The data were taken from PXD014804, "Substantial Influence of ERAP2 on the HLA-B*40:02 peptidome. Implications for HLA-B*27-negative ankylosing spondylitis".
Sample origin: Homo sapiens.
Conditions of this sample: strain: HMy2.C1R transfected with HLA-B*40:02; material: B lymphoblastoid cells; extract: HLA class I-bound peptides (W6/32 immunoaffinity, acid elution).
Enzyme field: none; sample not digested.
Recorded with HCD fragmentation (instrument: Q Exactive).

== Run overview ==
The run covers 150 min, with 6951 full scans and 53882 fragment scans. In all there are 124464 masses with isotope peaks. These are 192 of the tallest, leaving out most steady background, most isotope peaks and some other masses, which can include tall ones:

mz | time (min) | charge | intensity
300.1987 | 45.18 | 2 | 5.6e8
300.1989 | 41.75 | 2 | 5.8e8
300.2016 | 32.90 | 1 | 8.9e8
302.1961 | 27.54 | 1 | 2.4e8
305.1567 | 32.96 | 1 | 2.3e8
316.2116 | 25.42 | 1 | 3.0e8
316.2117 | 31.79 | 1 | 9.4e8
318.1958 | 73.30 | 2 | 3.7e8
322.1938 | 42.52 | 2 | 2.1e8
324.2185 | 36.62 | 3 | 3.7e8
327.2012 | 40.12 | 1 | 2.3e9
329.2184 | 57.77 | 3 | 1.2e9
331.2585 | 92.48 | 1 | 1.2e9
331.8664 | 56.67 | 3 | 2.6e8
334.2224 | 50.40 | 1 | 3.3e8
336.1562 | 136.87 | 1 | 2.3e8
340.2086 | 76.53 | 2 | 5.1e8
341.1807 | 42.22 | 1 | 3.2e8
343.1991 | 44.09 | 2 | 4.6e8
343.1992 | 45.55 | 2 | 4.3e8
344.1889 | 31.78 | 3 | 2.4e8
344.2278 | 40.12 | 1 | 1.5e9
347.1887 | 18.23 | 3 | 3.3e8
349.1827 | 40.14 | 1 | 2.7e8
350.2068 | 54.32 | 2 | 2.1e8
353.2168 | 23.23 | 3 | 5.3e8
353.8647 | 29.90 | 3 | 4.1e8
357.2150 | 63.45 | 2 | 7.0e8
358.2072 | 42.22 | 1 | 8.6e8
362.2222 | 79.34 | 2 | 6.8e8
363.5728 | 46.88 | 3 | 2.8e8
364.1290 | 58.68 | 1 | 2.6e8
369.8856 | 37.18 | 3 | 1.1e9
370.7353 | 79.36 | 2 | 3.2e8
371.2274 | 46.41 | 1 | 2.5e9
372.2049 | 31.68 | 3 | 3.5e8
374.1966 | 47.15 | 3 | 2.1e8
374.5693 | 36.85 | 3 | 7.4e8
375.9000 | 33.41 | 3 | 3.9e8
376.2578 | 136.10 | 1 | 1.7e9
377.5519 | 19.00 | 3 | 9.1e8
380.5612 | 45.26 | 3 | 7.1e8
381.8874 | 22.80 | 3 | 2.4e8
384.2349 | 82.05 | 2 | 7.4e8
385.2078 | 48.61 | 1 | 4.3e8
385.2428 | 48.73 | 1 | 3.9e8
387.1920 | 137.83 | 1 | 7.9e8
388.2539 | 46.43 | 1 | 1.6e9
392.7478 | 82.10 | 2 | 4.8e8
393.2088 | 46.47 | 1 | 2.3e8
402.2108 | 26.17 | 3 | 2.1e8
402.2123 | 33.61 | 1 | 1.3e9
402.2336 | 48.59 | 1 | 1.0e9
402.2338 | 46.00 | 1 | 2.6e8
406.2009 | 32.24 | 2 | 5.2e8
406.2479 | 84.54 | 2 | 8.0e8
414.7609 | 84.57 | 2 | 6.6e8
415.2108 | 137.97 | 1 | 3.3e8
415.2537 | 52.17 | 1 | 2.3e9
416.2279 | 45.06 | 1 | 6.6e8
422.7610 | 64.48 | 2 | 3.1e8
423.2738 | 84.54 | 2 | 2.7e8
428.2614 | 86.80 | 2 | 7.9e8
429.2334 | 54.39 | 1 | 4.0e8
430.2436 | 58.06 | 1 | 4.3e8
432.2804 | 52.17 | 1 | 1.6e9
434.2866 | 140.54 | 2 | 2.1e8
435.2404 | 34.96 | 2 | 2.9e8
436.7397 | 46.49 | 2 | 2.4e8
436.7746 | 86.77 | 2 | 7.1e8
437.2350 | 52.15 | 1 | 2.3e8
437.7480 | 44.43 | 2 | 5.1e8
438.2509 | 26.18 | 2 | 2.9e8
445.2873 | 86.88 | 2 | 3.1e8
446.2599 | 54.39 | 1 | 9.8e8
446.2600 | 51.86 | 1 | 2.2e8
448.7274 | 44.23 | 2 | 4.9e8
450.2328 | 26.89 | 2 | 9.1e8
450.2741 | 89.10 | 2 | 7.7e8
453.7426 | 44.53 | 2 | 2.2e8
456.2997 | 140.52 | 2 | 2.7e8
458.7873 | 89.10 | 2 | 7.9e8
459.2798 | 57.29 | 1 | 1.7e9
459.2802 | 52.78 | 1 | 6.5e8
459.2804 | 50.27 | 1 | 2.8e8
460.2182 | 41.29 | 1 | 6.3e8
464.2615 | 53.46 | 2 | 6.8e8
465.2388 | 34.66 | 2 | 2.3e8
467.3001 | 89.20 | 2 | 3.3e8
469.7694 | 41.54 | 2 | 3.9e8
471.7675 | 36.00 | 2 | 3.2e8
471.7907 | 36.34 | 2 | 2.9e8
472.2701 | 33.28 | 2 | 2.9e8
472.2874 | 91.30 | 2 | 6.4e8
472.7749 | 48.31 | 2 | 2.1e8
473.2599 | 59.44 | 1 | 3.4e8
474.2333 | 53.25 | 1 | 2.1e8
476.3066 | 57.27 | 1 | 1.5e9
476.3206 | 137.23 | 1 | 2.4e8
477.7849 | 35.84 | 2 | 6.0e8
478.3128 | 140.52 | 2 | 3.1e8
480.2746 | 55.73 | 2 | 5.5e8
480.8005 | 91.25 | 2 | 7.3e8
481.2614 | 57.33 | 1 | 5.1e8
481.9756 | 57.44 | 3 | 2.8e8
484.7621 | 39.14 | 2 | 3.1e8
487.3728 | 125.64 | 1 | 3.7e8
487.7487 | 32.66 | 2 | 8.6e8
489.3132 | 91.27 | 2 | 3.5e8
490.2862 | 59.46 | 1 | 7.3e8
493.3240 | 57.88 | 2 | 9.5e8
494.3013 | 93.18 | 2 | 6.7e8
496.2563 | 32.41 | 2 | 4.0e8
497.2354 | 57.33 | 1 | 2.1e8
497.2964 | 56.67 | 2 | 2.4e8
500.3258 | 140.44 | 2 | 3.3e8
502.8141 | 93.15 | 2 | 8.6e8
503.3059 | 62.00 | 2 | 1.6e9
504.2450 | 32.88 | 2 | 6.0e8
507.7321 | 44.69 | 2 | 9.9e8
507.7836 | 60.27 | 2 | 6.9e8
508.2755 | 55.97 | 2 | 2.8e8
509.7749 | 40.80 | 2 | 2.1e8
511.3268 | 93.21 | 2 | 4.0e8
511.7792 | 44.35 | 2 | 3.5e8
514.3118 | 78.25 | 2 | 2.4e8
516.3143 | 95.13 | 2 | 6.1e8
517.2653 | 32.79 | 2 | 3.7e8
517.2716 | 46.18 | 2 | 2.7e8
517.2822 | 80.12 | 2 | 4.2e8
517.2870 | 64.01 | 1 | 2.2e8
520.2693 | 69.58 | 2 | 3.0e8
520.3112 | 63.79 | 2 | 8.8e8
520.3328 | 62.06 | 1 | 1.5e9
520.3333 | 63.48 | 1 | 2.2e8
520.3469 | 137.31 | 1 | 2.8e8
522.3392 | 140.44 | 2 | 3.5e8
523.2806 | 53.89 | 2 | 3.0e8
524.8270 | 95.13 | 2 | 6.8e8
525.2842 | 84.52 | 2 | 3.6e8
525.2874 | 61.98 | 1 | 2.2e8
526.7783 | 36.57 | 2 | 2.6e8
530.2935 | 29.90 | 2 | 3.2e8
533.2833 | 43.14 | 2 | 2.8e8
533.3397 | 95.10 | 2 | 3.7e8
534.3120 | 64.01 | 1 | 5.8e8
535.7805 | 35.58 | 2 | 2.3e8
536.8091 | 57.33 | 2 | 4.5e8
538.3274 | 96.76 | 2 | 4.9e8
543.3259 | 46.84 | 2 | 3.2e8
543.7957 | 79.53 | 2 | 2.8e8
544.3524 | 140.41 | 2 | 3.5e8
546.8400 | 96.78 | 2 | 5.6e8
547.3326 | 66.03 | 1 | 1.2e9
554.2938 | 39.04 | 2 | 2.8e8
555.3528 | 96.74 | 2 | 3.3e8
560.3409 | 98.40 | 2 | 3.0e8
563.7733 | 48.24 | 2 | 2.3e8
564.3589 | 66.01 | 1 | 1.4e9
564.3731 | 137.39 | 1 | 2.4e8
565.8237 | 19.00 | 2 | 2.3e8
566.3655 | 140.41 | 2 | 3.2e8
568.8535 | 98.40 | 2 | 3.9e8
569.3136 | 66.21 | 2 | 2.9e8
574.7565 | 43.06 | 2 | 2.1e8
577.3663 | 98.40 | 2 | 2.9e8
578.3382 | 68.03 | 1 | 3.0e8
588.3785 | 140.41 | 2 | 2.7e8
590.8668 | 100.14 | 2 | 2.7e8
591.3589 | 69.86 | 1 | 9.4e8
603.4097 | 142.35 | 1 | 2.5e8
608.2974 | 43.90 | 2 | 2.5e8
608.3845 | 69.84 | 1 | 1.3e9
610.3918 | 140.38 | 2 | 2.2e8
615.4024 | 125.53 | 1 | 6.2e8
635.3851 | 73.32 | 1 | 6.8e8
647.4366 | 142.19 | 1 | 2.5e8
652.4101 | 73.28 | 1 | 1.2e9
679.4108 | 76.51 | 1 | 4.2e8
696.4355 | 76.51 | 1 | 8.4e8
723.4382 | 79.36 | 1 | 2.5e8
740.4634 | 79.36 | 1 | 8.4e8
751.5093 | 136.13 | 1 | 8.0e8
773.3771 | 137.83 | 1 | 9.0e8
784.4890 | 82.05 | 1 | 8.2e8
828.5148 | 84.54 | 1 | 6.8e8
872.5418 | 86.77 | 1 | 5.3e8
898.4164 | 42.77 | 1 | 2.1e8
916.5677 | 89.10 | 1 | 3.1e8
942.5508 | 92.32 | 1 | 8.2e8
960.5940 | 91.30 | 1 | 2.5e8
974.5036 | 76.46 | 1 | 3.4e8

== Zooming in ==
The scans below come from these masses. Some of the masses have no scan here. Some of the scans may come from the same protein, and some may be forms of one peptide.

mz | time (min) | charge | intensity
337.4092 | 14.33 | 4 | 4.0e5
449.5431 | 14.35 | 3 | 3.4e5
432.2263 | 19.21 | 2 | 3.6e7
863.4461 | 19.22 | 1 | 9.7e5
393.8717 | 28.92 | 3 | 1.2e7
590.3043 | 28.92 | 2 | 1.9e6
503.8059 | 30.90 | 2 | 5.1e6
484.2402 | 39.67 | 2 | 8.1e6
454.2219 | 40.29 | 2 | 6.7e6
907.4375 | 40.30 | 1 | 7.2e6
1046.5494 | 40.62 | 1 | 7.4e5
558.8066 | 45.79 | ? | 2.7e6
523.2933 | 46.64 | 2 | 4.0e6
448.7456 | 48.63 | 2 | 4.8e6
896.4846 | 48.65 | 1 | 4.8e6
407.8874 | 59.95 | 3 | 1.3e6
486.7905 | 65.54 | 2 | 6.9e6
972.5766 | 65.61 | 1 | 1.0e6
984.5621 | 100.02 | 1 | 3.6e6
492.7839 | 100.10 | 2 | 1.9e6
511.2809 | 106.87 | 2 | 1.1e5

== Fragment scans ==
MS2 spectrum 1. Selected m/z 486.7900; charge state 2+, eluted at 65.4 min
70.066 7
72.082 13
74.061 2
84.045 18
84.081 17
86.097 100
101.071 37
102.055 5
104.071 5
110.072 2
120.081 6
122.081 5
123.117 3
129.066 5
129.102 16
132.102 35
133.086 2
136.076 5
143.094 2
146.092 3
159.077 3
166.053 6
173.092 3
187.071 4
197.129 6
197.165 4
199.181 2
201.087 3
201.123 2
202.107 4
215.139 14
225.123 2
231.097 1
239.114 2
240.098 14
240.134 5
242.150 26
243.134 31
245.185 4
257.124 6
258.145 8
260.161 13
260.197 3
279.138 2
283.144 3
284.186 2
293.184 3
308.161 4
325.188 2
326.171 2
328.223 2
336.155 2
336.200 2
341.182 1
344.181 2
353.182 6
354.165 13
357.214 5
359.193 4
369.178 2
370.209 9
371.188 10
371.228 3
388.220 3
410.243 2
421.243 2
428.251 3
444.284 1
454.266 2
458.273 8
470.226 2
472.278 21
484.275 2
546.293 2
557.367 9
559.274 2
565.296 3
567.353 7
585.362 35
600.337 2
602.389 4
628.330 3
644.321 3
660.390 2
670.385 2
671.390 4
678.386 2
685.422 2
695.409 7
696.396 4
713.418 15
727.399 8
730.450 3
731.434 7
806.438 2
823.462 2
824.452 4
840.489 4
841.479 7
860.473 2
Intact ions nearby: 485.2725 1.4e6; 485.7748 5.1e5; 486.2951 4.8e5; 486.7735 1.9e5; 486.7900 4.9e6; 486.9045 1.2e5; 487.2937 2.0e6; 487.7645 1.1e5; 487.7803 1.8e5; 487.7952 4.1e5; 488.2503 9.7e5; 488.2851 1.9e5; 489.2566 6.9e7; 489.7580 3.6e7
Fragment assignments: {"132.102": "y1 +L", "260.161": "y2 +Q", "388.220": "y3 +Q", "258.145": "b2 +KE", "359.193": "b3 +T", "472.278": "b4 +L", "585.362": "b5 +I", "293.184": "b5++", "713.418": "b6 +Q", "357.214": "b6++", "841.479": "b7 +Q", "421.243": "b7++", "242.150": "y2-H2O", "243.134": "y2-NH3", "370.209": "y3-H2O", "484.275": "y4-NH3", "240.134": "b2-H2O", "341.182": "b3-H2O", "454.266": "b4-H2O", "567.353": "b5-H2O", "695.409": "b6-H2O", "696.396": "b6-NH3", "823.462": "b7-H2O", "824.452": "b7-NH3", "444.284": "a4", "557.367": "a5", "685.422": "a6", "197.129": "internal TL-H2O", "215.139": "internal TL", "231.097": "internal ET", "257.124": "internal QQ", "326.171": "internal ETL-H2O", "328.223": "internal TLI", "344.181": "internal ETL", "74.061": "T immonium", "84.045": "E-H2O immonium", "84.081": "K-NH3 immonium", "86.097": "L/I immonium", "101.071": "Q immonium", "102.055": "E immonium"}
Best hit: KETLIQQL
Estimated confidence: firm
Protein: Kinesin-like protein KIF20B (KIF20B, Q96Q89)

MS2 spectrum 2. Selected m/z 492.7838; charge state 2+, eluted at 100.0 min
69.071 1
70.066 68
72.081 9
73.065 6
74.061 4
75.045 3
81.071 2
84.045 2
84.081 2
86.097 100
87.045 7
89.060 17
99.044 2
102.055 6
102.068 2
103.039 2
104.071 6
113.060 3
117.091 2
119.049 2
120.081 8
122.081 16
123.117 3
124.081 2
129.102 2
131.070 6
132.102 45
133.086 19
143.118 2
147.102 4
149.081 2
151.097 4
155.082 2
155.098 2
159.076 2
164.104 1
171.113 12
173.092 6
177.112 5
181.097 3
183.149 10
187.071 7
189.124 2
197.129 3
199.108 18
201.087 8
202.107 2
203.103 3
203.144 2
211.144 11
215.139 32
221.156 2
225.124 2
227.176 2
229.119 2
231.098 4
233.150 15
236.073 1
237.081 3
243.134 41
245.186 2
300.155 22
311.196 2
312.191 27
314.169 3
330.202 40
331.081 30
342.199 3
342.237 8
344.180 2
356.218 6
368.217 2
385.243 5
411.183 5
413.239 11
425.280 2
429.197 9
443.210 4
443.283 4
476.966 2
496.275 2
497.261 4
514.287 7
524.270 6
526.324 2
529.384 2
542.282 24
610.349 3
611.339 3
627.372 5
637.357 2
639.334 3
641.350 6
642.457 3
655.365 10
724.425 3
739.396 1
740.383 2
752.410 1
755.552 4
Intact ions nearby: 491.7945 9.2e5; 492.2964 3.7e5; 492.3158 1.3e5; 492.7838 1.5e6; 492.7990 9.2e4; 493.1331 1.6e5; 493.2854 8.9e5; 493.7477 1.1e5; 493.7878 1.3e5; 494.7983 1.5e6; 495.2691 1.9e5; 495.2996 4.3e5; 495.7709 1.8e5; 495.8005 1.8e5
Fragment assignments: {"132.102": "y1 +L", "233.150": "y2 +T", "330.202": "y3 +P", "443.283": "y4 +I", "243.134": "b2 +LE", "356.218": "b3 +L", "413.239": "b4 +G", "542.282": "b5 +E", "655.365": "b6 +I", "752.410": "b7 +P", "312.191": "y3-H2O", "611.339": "y6-H2O", "724.425": "y7-H2O", "225.124": "b2-H2O", "524.270": "b5-H2O", "637.357": "b6-H2O", "215.139": "a2", "385.243": "a4", "514.287": "a5", "627.372": "a6", "143.118": "internal LG-CO", "159.076": "internal GE-CO", "171.113": "internal LG", "181.097": "internal PT-H2O", "183.149": "internal IP-CO", "187.071": "internal GE", "199.108": "internal PT", "211.144": "internal IP", "300.155": "internal ELG", "429.197": "internal ELGE", "70.066": "P immonium", "74.061": "T immonium", "84.045": "E-H2O immonium", "86.097": "L/I immonium", "102.055": "E immonium"}
Best hit: LELGEIPTL
Estimated confidence: firm
Protein: S-phase kinase-associated protein 2 (SKP2, Q13309)

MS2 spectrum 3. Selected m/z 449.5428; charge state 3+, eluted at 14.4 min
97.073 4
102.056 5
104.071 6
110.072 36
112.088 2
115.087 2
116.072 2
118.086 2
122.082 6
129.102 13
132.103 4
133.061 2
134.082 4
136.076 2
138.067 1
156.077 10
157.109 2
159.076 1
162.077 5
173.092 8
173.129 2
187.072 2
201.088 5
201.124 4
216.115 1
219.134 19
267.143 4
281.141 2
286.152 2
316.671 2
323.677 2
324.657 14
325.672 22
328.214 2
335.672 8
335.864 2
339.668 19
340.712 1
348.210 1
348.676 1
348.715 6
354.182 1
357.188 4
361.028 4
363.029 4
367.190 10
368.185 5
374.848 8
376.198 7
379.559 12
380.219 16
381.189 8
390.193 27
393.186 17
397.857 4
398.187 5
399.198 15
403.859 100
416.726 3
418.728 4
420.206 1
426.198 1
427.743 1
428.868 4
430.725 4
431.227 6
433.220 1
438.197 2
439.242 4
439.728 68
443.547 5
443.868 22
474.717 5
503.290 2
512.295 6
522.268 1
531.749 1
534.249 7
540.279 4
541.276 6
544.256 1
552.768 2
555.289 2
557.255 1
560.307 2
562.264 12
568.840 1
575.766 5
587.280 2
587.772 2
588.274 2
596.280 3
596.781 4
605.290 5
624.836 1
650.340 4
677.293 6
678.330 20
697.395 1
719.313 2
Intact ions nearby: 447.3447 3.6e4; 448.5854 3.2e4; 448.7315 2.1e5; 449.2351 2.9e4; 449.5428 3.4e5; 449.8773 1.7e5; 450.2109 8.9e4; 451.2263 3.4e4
Fragment assignments: {"156.077": "y1 +H", "335.672": "y5++", "393.186": "y6++ +D", "286.152": "b2 +RE", "433.220": "b3 +F", "562.264": "b4 +E", "677.293": "b5 +D", "474.717": "b7++ +RD", "552.768": "b8++ +R", "596.280": "b9++ +S", "138.067": "y1-H2O", "544.256": "b4-H2O", "587.280": "b9-H2O++", "587.772": "b9-NH3++", "443.547": "precursor-H2O+++", "443.868": "precursor-NH3+++", "102.056": "E immonium", "110.072": "H immonium", "112.088": "R-NH3 immonium", "588.274": "b9-NH3++ iso1", "596.781": "b9++ iso1"}
Best hit: REFEDRDRSH
Estimated confidence: firm
Protein: Core-binding factor subunit beta (CBFB, Q13951)

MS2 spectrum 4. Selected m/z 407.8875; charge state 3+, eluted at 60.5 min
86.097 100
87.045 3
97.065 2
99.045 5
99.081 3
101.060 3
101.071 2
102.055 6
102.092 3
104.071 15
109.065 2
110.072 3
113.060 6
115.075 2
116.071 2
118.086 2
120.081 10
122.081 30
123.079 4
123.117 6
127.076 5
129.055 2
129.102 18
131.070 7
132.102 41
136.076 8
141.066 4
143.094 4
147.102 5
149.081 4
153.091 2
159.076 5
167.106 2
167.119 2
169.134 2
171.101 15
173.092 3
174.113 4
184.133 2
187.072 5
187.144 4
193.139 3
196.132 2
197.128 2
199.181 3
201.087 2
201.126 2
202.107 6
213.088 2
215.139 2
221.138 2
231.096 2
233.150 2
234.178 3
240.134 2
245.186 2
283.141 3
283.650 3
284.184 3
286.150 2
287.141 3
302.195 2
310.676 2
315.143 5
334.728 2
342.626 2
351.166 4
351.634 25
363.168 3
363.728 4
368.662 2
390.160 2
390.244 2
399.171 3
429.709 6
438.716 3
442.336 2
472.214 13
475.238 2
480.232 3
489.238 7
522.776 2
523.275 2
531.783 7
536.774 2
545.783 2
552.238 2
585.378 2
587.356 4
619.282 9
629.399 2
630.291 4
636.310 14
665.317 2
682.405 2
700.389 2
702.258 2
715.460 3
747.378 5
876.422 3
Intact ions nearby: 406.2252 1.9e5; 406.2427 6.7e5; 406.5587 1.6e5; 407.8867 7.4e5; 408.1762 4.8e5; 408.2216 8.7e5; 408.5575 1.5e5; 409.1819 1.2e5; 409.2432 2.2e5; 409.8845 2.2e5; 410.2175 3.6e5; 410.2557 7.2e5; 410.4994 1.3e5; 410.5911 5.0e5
Fragment assignments: {"132.102": "y1 +L", "245.186": "y2 +L", "302.195": "y5++ +KET", "286.150": "b2 +RE", "472.214": "b4 +AD", "619.282": "b5 +F", "747.378": "b6 +K", "876.422": "b7 +E", "438.716": "b7++", "489.238": "b8++ +T", "545.783": "b9++ +L", "429.709": "b7-H2O++", "480.232": "b8-H2O++", "536.774": "b9-H2O++", "86.097": "L/I immonium", "102.055": "E immonium", "120.081": "F immonium"}
Best hit: READFKETLL
Estimated confidence: firm
Protein: Kinesin-like protein KIF20B (KIF20B, Q96Q89)

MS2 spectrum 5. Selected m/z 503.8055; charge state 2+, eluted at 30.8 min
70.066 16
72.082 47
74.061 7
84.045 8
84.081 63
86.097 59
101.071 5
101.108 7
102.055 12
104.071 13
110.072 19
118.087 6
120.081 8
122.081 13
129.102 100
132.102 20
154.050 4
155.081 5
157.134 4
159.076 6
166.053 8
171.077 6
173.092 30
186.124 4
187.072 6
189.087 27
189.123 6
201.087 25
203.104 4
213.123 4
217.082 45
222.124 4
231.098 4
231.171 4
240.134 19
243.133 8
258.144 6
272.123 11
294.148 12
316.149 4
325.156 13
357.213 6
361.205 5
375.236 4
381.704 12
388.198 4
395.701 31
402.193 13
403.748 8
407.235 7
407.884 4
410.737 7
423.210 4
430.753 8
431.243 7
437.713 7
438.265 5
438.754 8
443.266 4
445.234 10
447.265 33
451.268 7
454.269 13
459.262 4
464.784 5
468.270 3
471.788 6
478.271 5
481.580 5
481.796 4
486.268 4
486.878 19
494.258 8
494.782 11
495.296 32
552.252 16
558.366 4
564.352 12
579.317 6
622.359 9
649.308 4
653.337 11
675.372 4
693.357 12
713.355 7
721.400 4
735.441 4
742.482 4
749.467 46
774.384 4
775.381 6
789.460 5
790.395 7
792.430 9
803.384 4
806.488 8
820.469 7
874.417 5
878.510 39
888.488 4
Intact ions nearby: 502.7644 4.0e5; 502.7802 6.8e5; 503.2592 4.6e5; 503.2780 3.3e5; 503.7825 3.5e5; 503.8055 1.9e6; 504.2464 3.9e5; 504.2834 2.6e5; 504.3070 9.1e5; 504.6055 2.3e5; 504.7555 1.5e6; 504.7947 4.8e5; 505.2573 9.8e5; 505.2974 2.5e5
Fragment assignments: {"132.102": "y1 +L", "451.268": "y3 +YR", "564.352": "y4 +I", "749.467": "y6 +GK", "375.236": "y6++", "878.510": "y7 +E", "258.144": "b2 +KE", "443.266": "b4 +GK", "438.265": "b7++ +IYR", "430.753": "y7-H2O++", "431.243": "y7-NH3++", "240.134": "b2-H2O", "101.108": "a1", "495.296": "precursor-NH3++", "84.045": "E-H2O immonium", "84.081": "K-NH3 immonium", "86.097": "L/I immonium", "102.055": "E immonium"}
Best hit: KEGKIYRL
Estimated confidence: good
Protein: UBX domain-containing protein 4 (UBXN4, Q92575)
Likely also present: AEALSKM[Oxidation]KL, charge 2, m/z 503.78; its peaks: b2 201.087, b3 272.123, y3 407.235, y5 622.359, y6 735.441

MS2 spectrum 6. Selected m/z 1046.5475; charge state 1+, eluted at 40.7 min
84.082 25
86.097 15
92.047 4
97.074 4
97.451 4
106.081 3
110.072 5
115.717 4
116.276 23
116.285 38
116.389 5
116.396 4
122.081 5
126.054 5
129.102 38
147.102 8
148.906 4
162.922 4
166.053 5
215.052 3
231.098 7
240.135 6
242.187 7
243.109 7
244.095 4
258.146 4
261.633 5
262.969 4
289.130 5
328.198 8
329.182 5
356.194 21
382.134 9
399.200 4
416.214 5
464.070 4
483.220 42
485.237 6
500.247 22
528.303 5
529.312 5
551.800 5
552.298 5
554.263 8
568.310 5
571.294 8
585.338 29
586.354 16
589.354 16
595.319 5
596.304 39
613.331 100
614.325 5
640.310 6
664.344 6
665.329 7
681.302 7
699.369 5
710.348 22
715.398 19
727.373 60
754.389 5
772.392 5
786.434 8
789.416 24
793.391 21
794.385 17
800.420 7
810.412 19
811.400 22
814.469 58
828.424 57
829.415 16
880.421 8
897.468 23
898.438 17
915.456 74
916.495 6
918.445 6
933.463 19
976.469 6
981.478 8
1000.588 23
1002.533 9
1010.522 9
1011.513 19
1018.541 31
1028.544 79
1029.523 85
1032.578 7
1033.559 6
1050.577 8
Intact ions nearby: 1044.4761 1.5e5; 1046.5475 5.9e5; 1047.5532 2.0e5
Fragment assignments: {"789.416": "y8", "918.445": "y9 +E", "258.146": "b2 +KE", "329.182": "b3 +A", "500.247": "b5 +GN", "613.331": "b6 +I", "727.373": "b7 +N", "828.424": "b8 +T", "915.456": "b9 +S", "416.214": "y4-H2O", "772.392": "y8-NH3", "483.220": "b5-NH3", "595.319": "b6-H2O", "596.304": "b6-NH3", "710.348": "b7-NH3", "810.412": "b8-H2O", "811.400": "b8-NH3", "898.438": "b9-NH3", "585.338": "a6", "1028.544": "precursor-H2O", "1029.523": "precursor-NH3", "243.109": "internal AGN", "356.194": "internal AGNI", "399.200": "internal GNIN", "84.082": "K-NH3 immonium", "86.097": "L/I immonium"}
Best hit: KEAGNINTSL
Estimated confidence: firm
Protein: Kinesin-like protein KIF20A (KIF20A, O95235)

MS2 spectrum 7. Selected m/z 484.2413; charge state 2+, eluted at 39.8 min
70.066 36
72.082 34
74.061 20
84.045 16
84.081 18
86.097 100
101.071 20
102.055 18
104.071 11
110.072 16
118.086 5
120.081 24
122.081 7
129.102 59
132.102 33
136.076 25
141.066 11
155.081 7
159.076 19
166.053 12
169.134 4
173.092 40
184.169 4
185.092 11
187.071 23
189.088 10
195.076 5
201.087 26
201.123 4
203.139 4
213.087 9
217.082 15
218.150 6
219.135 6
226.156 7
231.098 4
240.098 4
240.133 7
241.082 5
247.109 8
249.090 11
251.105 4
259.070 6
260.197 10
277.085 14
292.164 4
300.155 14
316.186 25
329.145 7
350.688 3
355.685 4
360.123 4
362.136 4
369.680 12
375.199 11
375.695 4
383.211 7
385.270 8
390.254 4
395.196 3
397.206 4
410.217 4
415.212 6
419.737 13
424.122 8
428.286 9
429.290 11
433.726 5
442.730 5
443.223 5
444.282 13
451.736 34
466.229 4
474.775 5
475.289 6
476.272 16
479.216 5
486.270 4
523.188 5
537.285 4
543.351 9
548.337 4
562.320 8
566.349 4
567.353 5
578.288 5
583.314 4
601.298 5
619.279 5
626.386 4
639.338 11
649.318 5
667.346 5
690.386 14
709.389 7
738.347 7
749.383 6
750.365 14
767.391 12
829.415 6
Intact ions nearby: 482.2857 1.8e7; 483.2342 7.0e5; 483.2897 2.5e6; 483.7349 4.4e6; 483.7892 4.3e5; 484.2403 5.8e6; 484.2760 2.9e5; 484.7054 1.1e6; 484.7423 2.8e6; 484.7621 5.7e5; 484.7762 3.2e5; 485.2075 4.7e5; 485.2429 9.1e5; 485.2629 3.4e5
Fragment assignments: {"132.102": "y1 +L", "260.197": "y2 +K", "476.272": "y4 +SE", "639.338": "y5 +Y", "767.391": "y6 +Q", "201.087": "b2 +AE", "329.145": "b3 +Q", "749.383": "y6-H2O", "750.365": "y6-NH3", "375.199": "y6-H2O++", "173.092": "a2", "84.045": "E-H2O immonium", "84.081": "K-NH3 immonium", "86.097": "L/I immonium", "101.071": "Q immonium", "102.055": "E immonium", "136.076": "Y immonium"}
Best hit: AEQYSEKL
Estimated confidence: firm
Protein: UDP-N-acetylglucosamine--peptide N-acetylglucosaminyltransferase 110 kDa subunit (OGT, O15294)

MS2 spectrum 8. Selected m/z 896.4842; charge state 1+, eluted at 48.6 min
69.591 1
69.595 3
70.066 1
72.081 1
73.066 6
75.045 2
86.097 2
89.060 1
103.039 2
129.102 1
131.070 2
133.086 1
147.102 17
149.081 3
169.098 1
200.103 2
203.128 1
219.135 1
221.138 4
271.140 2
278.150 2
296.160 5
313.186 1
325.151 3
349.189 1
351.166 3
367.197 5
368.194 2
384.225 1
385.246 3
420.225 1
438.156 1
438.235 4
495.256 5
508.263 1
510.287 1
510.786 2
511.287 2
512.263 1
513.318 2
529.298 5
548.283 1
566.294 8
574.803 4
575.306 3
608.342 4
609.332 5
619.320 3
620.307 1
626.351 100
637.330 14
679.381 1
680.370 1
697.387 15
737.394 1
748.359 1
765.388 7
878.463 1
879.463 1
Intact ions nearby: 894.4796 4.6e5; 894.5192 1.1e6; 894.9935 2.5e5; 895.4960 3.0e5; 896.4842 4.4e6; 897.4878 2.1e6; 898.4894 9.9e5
Fragment assignments: {"529.298": "y5", "626.351": "y6 +P", "697.387": "y7 +A", "200.103": "b2 +AQ", "271.140": "b3 +A", "368.194": "b4 +P", "566.294": "b6 +PT", "637.330": "b7 +A", "765.388": "b8 +Q", "313.186": "y3-H2O", "511.287": "y5-H2O", "608.342": "y6-H2O", "679.381": "y7-H2O", "351.166": "b4-NH3", "548.283": "b6-H2O", "619.320": "b7-H2O", "620.307": "b7-NH3", "748.359": "b8-NH3", "609.332": "a7", "737.394": "a8", "879.463": "precursor-NH3", "169.098": "internal AP", "278.150": "internal PPT-H2O", "296.160": "internal PPT", "367.197": "internal APPT", "495.256": "internal PPTAQ", "70.066": "P immonium", "86.097": "L/I immonium"}
Best hit: AQAPPTAQL
Estimated confidence: firm
Protein: Transcriptional activator Myb (MYB, P10242)

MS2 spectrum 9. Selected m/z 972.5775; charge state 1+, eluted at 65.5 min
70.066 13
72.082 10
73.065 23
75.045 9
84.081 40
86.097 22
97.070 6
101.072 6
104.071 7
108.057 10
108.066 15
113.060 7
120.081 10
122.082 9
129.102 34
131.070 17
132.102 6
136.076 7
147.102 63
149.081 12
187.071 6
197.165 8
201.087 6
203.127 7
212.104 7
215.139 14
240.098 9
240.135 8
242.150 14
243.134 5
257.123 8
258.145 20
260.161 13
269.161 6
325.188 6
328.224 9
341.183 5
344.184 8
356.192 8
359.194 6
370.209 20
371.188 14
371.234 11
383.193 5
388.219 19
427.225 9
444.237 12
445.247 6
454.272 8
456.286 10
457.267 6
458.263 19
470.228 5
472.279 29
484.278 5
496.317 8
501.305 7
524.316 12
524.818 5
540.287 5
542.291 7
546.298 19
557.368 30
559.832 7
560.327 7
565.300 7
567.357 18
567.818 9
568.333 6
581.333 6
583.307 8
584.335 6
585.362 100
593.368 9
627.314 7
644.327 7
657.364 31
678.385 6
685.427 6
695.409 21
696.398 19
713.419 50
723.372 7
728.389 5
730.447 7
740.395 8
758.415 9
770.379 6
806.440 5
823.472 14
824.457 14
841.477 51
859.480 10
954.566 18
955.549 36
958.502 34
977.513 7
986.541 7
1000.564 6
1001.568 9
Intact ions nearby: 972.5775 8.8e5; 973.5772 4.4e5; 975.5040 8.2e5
Same neutral mass as scan 1, at another charge and at about the same time. Shared peaks include that scan's b3, b4, b5, b6, b7, y1, y2 and y3.
Fragment assignments: {"132.102": "y1 +L", "260.161": "y2 +Q", "388.219": "y3 +Q", "501.305": "y4 +I", "258.145": "b2 +KE", "359.194": "b3 +T", "472.279": "b4 +L", "585.362": "b5 +I", "713.419": "b6 +Q", "841.477": "b7 +Q", "242.150": "y2-H2O", "370.209": "y3-H2O", "484.278": "y4-NH3", "454.272": "b4-H2O", "567.357": "b5-H2O", "568.333": "b5-NH3", "695.409": "b6-H2O", "696.398": "b6-NH3", "823.472": "b7-H2O", "824.457": "b7-NH3", "557.368": "a5", "685.427": "a6", "954.566": "precursor-H2O", "955.549": "precursor-NH3", "328.224": "internal TLI", "344.184": "internal ETL", "456.286": "internal TLIQ", "457.267": "internal ETLI", "84.081": "K-NH3 immonium", "86.097": "L/I immonium", "101.072": "Q immonium"}
Best hit: KETLIQQL
Estimated confidence: firm
Protein: Kinesin-like protein KIF20B (KIF20B, Q96Q89)

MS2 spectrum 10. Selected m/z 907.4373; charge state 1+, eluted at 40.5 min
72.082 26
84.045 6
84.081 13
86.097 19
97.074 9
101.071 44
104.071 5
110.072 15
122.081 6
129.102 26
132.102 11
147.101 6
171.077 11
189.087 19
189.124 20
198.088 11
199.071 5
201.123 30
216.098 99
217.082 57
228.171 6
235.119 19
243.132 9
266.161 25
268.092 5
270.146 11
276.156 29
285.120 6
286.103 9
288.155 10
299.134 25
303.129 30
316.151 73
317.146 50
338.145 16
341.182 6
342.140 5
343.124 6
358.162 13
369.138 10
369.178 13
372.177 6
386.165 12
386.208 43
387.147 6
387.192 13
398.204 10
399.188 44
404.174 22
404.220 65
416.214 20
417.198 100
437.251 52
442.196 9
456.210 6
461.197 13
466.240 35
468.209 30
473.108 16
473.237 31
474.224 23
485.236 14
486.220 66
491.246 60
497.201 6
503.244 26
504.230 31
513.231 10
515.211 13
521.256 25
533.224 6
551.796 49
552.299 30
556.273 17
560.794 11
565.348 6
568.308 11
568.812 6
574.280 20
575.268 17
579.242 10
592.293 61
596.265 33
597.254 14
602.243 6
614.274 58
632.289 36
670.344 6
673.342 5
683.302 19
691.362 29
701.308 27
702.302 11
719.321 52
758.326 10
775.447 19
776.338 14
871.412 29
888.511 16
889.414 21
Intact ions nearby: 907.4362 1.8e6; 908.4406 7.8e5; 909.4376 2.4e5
Fragment assignments: {"132.102": "y1 +L", "189.124": "y2 +G", "276.156": "y3 +S", "491.246": "y5 +SQ", "592.293": "y6 +T", "691.362": "y7 +V", "217.082": "b2 +SE", "316.151": "b3 +V", "417.198": "b4 +T", "504.230": "b5 +S", "632.289": "b6 +Q", "719.321": "b7 +S", "776.338": "b8 +G", "386.208": "y4-H2O", "387.192": "y4-NH3", "473.237": "y5-H2O", "474.224": "y5-NH3", "574.280": "y6-H2O", "575.268": "y6-NH3", "399.188": "b4-H2O", "486.220": "b5-H2O", "614.274": "b6-H2O", "701.308": "b7-H2O", "758.326": "b8-H2O", "189.087": "a2", "288.155": "a3", "198.088": "internal SQ-H2O", "201.123": "internal VT", "216.098": "internal SQ", "285.120": "internal SQS-H2O", "299.134": "internal TSQ-H2O", "303.129": "internal SQS", "317.146": "internal TSQ", "404.174": "internal TSQS", "416.214": "internal VTSQ", "72.082": "V immonium", "84.045": "E-H2O immonium", "86.097": "L/I immonium", "101.071": "Q immonium"}
Best hit: SEVTSQSGL
Estimated confidence: firm
Protein: Disks large-associated protein 4 (DLGAP4, Q9Y2H0)

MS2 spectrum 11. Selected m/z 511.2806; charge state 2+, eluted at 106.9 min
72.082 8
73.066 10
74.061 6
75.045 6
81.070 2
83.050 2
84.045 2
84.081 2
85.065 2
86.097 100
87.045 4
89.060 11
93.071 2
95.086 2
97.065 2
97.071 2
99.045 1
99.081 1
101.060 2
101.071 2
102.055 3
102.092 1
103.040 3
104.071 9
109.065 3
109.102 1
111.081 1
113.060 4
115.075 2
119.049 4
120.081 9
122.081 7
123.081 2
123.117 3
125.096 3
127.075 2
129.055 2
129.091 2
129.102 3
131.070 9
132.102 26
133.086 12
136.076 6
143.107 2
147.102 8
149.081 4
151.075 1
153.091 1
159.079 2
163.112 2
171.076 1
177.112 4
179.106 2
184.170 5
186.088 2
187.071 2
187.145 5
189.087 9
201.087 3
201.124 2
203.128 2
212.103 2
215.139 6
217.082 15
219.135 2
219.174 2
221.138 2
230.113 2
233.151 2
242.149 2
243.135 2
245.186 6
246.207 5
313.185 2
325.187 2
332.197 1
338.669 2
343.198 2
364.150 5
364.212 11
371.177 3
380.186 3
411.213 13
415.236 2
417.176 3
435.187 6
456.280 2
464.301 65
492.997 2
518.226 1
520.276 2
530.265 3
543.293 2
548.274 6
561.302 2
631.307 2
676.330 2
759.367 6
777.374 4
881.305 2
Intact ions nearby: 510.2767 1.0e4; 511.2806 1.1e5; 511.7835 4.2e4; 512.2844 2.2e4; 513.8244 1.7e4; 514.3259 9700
Fragment assignments: {"132.102": "y1 +L", "245.186": "y2 +L", "217.082": "b2 +SE", "364.150": "b3 +F", "435.187": "b4 +A", "548.274": "b5 +L", "676.330": "b6 +Q", "777.374": "b7 +T", "456.280": "y4-H2O", "417.176": "b4-H2O", "530.265": "b5-H2O", "759.367": "b7-H2O", "189.087": "a2", "520.276": "a5", "313.185": "internal ALQ", "325.187": "internal LQT-H2O", "332.197": "internal FAL", "343.198": "internal LQT", "74.061": "T immonium", "84.045": "E-H2O immonium", "86.097": "L/I immonium", "101.071": "Q immonium", "102.055": "E immonium", "120.081": "F immonium"}
Best hit: SEFALQTLL
Estimated confidence: firm
Protein: S-phase kinase-associated protein 2 (SKP2, Q13309)

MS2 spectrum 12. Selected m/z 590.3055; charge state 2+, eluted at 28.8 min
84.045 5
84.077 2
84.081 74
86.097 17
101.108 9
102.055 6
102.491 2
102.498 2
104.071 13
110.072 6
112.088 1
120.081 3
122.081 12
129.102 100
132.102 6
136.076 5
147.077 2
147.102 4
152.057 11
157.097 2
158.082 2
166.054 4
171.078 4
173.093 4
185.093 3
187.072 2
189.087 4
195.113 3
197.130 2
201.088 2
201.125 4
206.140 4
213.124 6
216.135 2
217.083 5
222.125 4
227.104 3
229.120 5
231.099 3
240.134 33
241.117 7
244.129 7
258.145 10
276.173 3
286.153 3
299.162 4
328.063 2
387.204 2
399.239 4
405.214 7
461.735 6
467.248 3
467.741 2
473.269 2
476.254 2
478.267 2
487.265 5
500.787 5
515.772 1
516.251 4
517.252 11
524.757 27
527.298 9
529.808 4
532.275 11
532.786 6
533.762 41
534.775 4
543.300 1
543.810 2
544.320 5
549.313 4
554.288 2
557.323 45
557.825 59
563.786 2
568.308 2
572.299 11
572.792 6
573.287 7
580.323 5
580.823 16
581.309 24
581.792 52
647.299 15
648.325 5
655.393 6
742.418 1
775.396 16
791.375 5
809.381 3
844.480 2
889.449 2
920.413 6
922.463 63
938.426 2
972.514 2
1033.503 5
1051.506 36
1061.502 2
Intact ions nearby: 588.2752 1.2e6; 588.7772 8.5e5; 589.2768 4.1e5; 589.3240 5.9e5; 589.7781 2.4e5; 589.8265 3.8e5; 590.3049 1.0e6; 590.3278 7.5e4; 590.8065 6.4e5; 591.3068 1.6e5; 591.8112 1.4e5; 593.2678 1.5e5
Fragment assignments: {"132.102": "y1 +L", "532.275": "y4 +RED", "647.299": "y5 +D", "775.396": "y6 +K", "922.463": "y7 +F", "461.735": "y7++", "1051.506": "y8 +E", "258.145": "b2 +KE", "405.214": "b3 +F", "467.248": "b7++", "524.757": "b8++ +D", "229.120": "y2-H2O", "1033.503": "y8-H2O", "517.252": "y8-H2O++", "240.134": "b2-H2O", "241.117": "b2-NH3", "387.204": "b3-H2O", "101.108": "a1", "581.792": "precursor-NH3++", "84.045": "E-H2O immonium", "84.081": "K-NH3 immonium", "86.097": "L/I immonium", "102.055": "E immonium", "112.088": "R-NH3 immonium", "120.081": "F immonium"}
Best hit: KEFKDREDL
Estimated confidence: firm
Protein: Tropomodulin-1 (TMOD1, P28289)

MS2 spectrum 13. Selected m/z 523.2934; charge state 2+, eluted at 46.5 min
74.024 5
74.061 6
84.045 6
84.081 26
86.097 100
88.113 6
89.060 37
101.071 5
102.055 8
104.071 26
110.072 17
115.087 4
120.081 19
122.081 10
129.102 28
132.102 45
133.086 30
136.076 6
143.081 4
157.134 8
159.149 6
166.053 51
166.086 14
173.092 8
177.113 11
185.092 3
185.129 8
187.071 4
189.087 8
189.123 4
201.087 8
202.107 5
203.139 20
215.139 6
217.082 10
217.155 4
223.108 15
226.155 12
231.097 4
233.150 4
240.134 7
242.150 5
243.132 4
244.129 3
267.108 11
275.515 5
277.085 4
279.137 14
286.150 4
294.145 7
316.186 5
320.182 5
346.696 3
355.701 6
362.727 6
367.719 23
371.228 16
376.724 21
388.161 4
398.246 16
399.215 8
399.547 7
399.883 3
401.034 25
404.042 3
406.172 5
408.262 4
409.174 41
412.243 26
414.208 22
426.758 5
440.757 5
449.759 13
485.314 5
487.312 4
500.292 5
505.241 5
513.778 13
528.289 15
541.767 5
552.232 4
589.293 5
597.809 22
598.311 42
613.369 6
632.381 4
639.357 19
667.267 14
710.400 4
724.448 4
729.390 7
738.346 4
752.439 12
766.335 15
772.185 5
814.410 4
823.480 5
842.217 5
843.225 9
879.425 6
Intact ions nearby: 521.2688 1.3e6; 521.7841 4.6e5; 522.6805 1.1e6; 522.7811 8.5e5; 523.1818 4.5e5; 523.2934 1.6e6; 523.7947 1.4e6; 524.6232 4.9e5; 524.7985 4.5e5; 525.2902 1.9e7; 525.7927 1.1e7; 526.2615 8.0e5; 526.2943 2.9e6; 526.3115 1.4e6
Fragment assignments: {"166.086": "y1 +F", "223.108": "y2 +G", "294.145": "y3 +A", "632.381": "y6 +PKL", "286.150": "b2 +RE", "414.208": "b3 +Q", "639.357": "b5 +PK", "320.182": "b5++", "752.439": "b6 +L", "376.724": "b6++", "823.480": "b7 +A", "412.243": "b7++", "440.757": "b8++ +G", "367.719": "b6-H2O++", "724.448": "a6", "242.150": "internal LAG", "84.045": "E-H2O immonium", "84.081": "K-NH3 immonium", "86.097": "L/I immonium", "101.071": "Q immonium", "102.055": "E immonium", "120.081": "F immonium"}
Best hit: REQPKLAGF
Estimated confidence: firm
Protein: Putative ATP-dependent DNA helicase DDX12 (DDX12P, Q92771) (or a close relative)

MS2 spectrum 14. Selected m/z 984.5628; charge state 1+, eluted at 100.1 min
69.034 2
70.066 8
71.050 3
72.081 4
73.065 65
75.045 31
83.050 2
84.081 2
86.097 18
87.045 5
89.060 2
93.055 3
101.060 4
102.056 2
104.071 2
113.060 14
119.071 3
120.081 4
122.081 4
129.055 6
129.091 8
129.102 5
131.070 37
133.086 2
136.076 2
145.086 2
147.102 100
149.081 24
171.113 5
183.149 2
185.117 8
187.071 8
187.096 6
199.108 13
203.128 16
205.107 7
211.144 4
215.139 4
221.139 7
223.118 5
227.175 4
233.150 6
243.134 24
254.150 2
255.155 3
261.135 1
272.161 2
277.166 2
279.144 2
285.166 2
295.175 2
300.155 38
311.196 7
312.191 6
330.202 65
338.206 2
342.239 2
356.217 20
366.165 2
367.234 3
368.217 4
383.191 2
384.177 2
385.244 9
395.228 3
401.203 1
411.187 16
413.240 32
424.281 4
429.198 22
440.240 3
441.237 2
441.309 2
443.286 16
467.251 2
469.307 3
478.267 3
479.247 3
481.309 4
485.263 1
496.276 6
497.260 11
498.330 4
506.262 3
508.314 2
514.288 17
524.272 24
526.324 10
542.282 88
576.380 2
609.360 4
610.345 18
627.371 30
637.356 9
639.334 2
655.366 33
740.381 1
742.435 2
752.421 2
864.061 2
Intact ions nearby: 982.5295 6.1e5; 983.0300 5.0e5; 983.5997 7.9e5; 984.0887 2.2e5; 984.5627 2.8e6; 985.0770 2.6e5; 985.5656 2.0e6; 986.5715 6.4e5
Same neutral mass as scan 2, at another charge and at about the same time. The peaks in common include that scan's b3, b4, b5, b6, b7, y2, y3 and y4.
Fragment assignments: {"233.150": "y2 +TL", "330.202": "y3 +P", "443.286": "y4 +I", "742.435": "y7 +LGE", "243.134": "b2 +LE", "356.217": "b3 +L", "413.240": "b4 +G", "542.282": "b5 +E", "655.366": "b6 +I", "752.421": "b7 +P", "312.191": "y3-H2O", "395.228": "b4-H2O", "524.272": "b5-H2O", "637.356": "b6-H2O", "215.139": "a2", "385.244": "a4", "514.288": "a5", "627.371": "a6", "300.155": "internal ELG", "429.198": "internal ELGE", "441.237": "internal EIPT", "70.066": "P immonium", "86.097": "L/I immonium", "102.056": "E immonium"}
Best hit: LELGEIPTL
Estimated confidence: firm
Protein: S-phase kinase-associated protein 2 (SKP2, Q13309)

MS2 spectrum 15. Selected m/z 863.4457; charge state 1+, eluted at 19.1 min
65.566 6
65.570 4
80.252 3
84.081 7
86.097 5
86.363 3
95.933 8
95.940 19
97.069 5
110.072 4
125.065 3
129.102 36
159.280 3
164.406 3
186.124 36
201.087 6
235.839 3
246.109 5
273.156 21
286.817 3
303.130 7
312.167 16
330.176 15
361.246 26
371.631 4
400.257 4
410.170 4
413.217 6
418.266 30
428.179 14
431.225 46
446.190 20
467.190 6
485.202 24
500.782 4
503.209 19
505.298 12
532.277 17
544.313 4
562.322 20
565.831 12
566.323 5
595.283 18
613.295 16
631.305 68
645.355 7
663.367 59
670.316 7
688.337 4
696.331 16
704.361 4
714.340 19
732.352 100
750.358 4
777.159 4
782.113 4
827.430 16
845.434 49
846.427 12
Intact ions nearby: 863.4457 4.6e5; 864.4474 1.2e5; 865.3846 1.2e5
Fragment assignments: {"361.246": "y3 +KTL", "418.266": "y4 +G", "505.298": "y5 +S", "562.322": "y6 +G", "663.367": "y7 +T", "201.087": "b2 +AE", "446.190": "b5 +TGS", "503.209": "b6 +G", "631.305": "b7 +K", "732.352": "b8 +T", "400.257": "y4-H2O", "544.313": "y6-H2O", "645.355": "y7-H2O", "428.179": "b5-H2O", "485.202": "b6-H2O", "613.295": "b7-H2O", "714.340": "b8-H2O", "704.361": "a8", "845.434": "precursor-H2O", "846.427": "precursor-NH3", "186.124": "internal GK", "246.109": "internal TGS", "273.156": "internal SGK", "303.130": "internal TGSG", "330.176": "internal GSGK", "84.081": "K-NH3 immonium", "86.097": "L/I immonium"}
Best hit: AETGSGKTL
Estimated confidence: firm
Protein: ATP-dependent RNA helicase DDX24 (DDX24, Q9GZR7) (or a close relative)

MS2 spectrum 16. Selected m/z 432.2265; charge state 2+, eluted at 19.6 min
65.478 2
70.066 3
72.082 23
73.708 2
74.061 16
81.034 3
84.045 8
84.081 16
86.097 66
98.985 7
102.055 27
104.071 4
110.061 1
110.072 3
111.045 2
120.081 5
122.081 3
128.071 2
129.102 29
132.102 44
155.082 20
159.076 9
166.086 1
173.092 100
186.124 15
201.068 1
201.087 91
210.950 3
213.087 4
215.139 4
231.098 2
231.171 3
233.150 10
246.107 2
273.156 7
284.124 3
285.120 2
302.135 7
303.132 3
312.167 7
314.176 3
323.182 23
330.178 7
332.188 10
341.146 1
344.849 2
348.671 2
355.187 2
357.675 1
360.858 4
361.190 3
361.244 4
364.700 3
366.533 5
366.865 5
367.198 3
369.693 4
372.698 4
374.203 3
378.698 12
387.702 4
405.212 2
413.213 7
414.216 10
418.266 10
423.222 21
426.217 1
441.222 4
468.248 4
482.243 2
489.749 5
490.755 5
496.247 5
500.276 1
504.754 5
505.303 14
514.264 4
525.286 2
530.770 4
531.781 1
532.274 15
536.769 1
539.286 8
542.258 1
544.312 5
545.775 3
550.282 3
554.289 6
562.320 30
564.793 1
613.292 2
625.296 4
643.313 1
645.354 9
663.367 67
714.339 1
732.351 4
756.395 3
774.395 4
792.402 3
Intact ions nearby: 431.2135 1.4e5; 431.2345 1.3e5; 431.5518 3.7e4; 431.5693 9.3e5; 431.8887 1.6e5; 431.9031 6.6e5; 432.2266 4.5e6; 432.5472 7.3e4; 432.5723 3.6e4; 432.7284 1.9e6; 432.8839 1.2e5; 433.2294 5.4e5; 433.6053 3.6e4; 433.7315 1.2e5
The same neutral mass as scan 15, in a different charge state. Recurring here: that scan's b2, b8, y3, y4, y5, y6 and y7.
Fragment assignments: {"132.102": "y1 +L", "233.150": "y2 +T", "361.244": "y3 +K", "418.266": "y4 +G", "505.303": "y5 +S", "562.320": "y6 +G", "663.367": "y7 +T", "332.188": "y7++", "201.087": "b2 +AE", "302.135": "b3 +T", "732.351": "b8", "215.139": "y2-H2O", "544.312": "y6-H2O", "645.354": "y7-H2O", "323.182": "y7-H2O++", "774.395": "y8-H2O", "387.702": "y8-H2O++", "284.124": "b3-H2O", "341.146": "b4-H2O", "613.292": "b7-H2O", "714.339": "b8-H2O", "357.675": "b8-H2O++", "173.092": "a2", "423.222": "precursor-H2O++", "159.076": "internal TG", "186.124": "internal GK", "213.087": "internal ET-H2O", "231.098": "internal ET", "246.107": "internal TGS", "273.156": "internal SGK", "303.132": "internal TGSG", "330.178": "internal GSGK", "374.203": "internal SGKT", "74.061": "T immonium", "84.045": "E-H2O immonium", "84.081": "K-NH3 immonium", "86.097": "L/I immonium", "102.055": "E immonium"}
Best hit: AETGSGKTL
Estimated confidence: firm
Protein: ATP-dependent RNA helicase DDX24 (DDX24, Q9GZR7) (or a close relative)

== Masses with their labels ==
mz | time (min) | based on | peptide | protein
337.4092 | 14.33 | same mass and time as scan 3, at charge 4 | REFEDRDRSH | CBFB
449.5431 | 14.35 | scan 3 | REFEDRDRSH | CBFB
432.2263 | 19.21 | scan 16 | AETGSGKTL | DDX24 (or a close relative)
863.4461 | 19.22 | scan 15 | AETGSGKTL | DDX24 (or a close relative)
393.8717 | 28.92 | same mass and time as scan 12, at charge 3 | KEFKDREDL | TMOD1
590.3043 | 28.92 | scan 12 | KEFKDREDL | TMOD1
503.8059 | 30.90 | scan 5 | KEGKIYRL | UBXN4
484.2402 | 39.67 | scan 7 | AEQYSEKL | OGT
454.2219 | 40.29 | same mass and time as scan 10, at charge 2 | SEVTSQSGL | DLGAP4
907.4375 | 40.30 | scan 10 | SEVTSQSGL | DLGAP4
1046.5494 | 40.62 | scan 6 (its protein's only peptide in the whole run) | KEAGNINTSL | KIF20A (rests on one peptide)
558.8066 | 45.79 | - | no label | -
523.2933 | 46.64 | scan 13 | REQPKLAGF | DDX12P (or a close relative)
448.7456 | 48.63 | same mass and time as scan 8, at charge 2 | AQAPPTAQL | MYB
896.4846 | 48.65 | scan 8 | AQAPPTAQL | MYB
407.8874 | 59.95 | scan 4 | READFKETLL | KIF20B
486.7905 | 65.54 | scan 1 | KETLIQQL | KIF20B
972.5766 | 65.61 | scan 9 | KETLIQQL | KIF20B
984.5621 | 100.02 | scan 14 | LELGEIPTL | SKP2
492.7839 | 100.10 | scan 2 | LELGEIPTL | SKP2
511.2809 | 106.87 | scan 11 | SEFALQTLL | SKP2

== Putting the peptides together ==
- Scans 1, 4 and 9: 2 peptides of Kinesin-like protein KIF20B (KIF20B, Q96Q89). These scans cover residues 616-625 and 1117-1124 of its 1820 residues.
- Scans 2, 11 and 14: 2 peptides of S-phase kinase-associated protein 2 (SKP2, Q13309). These scans cover residues 244-252 and 354-362 of its 424 residues.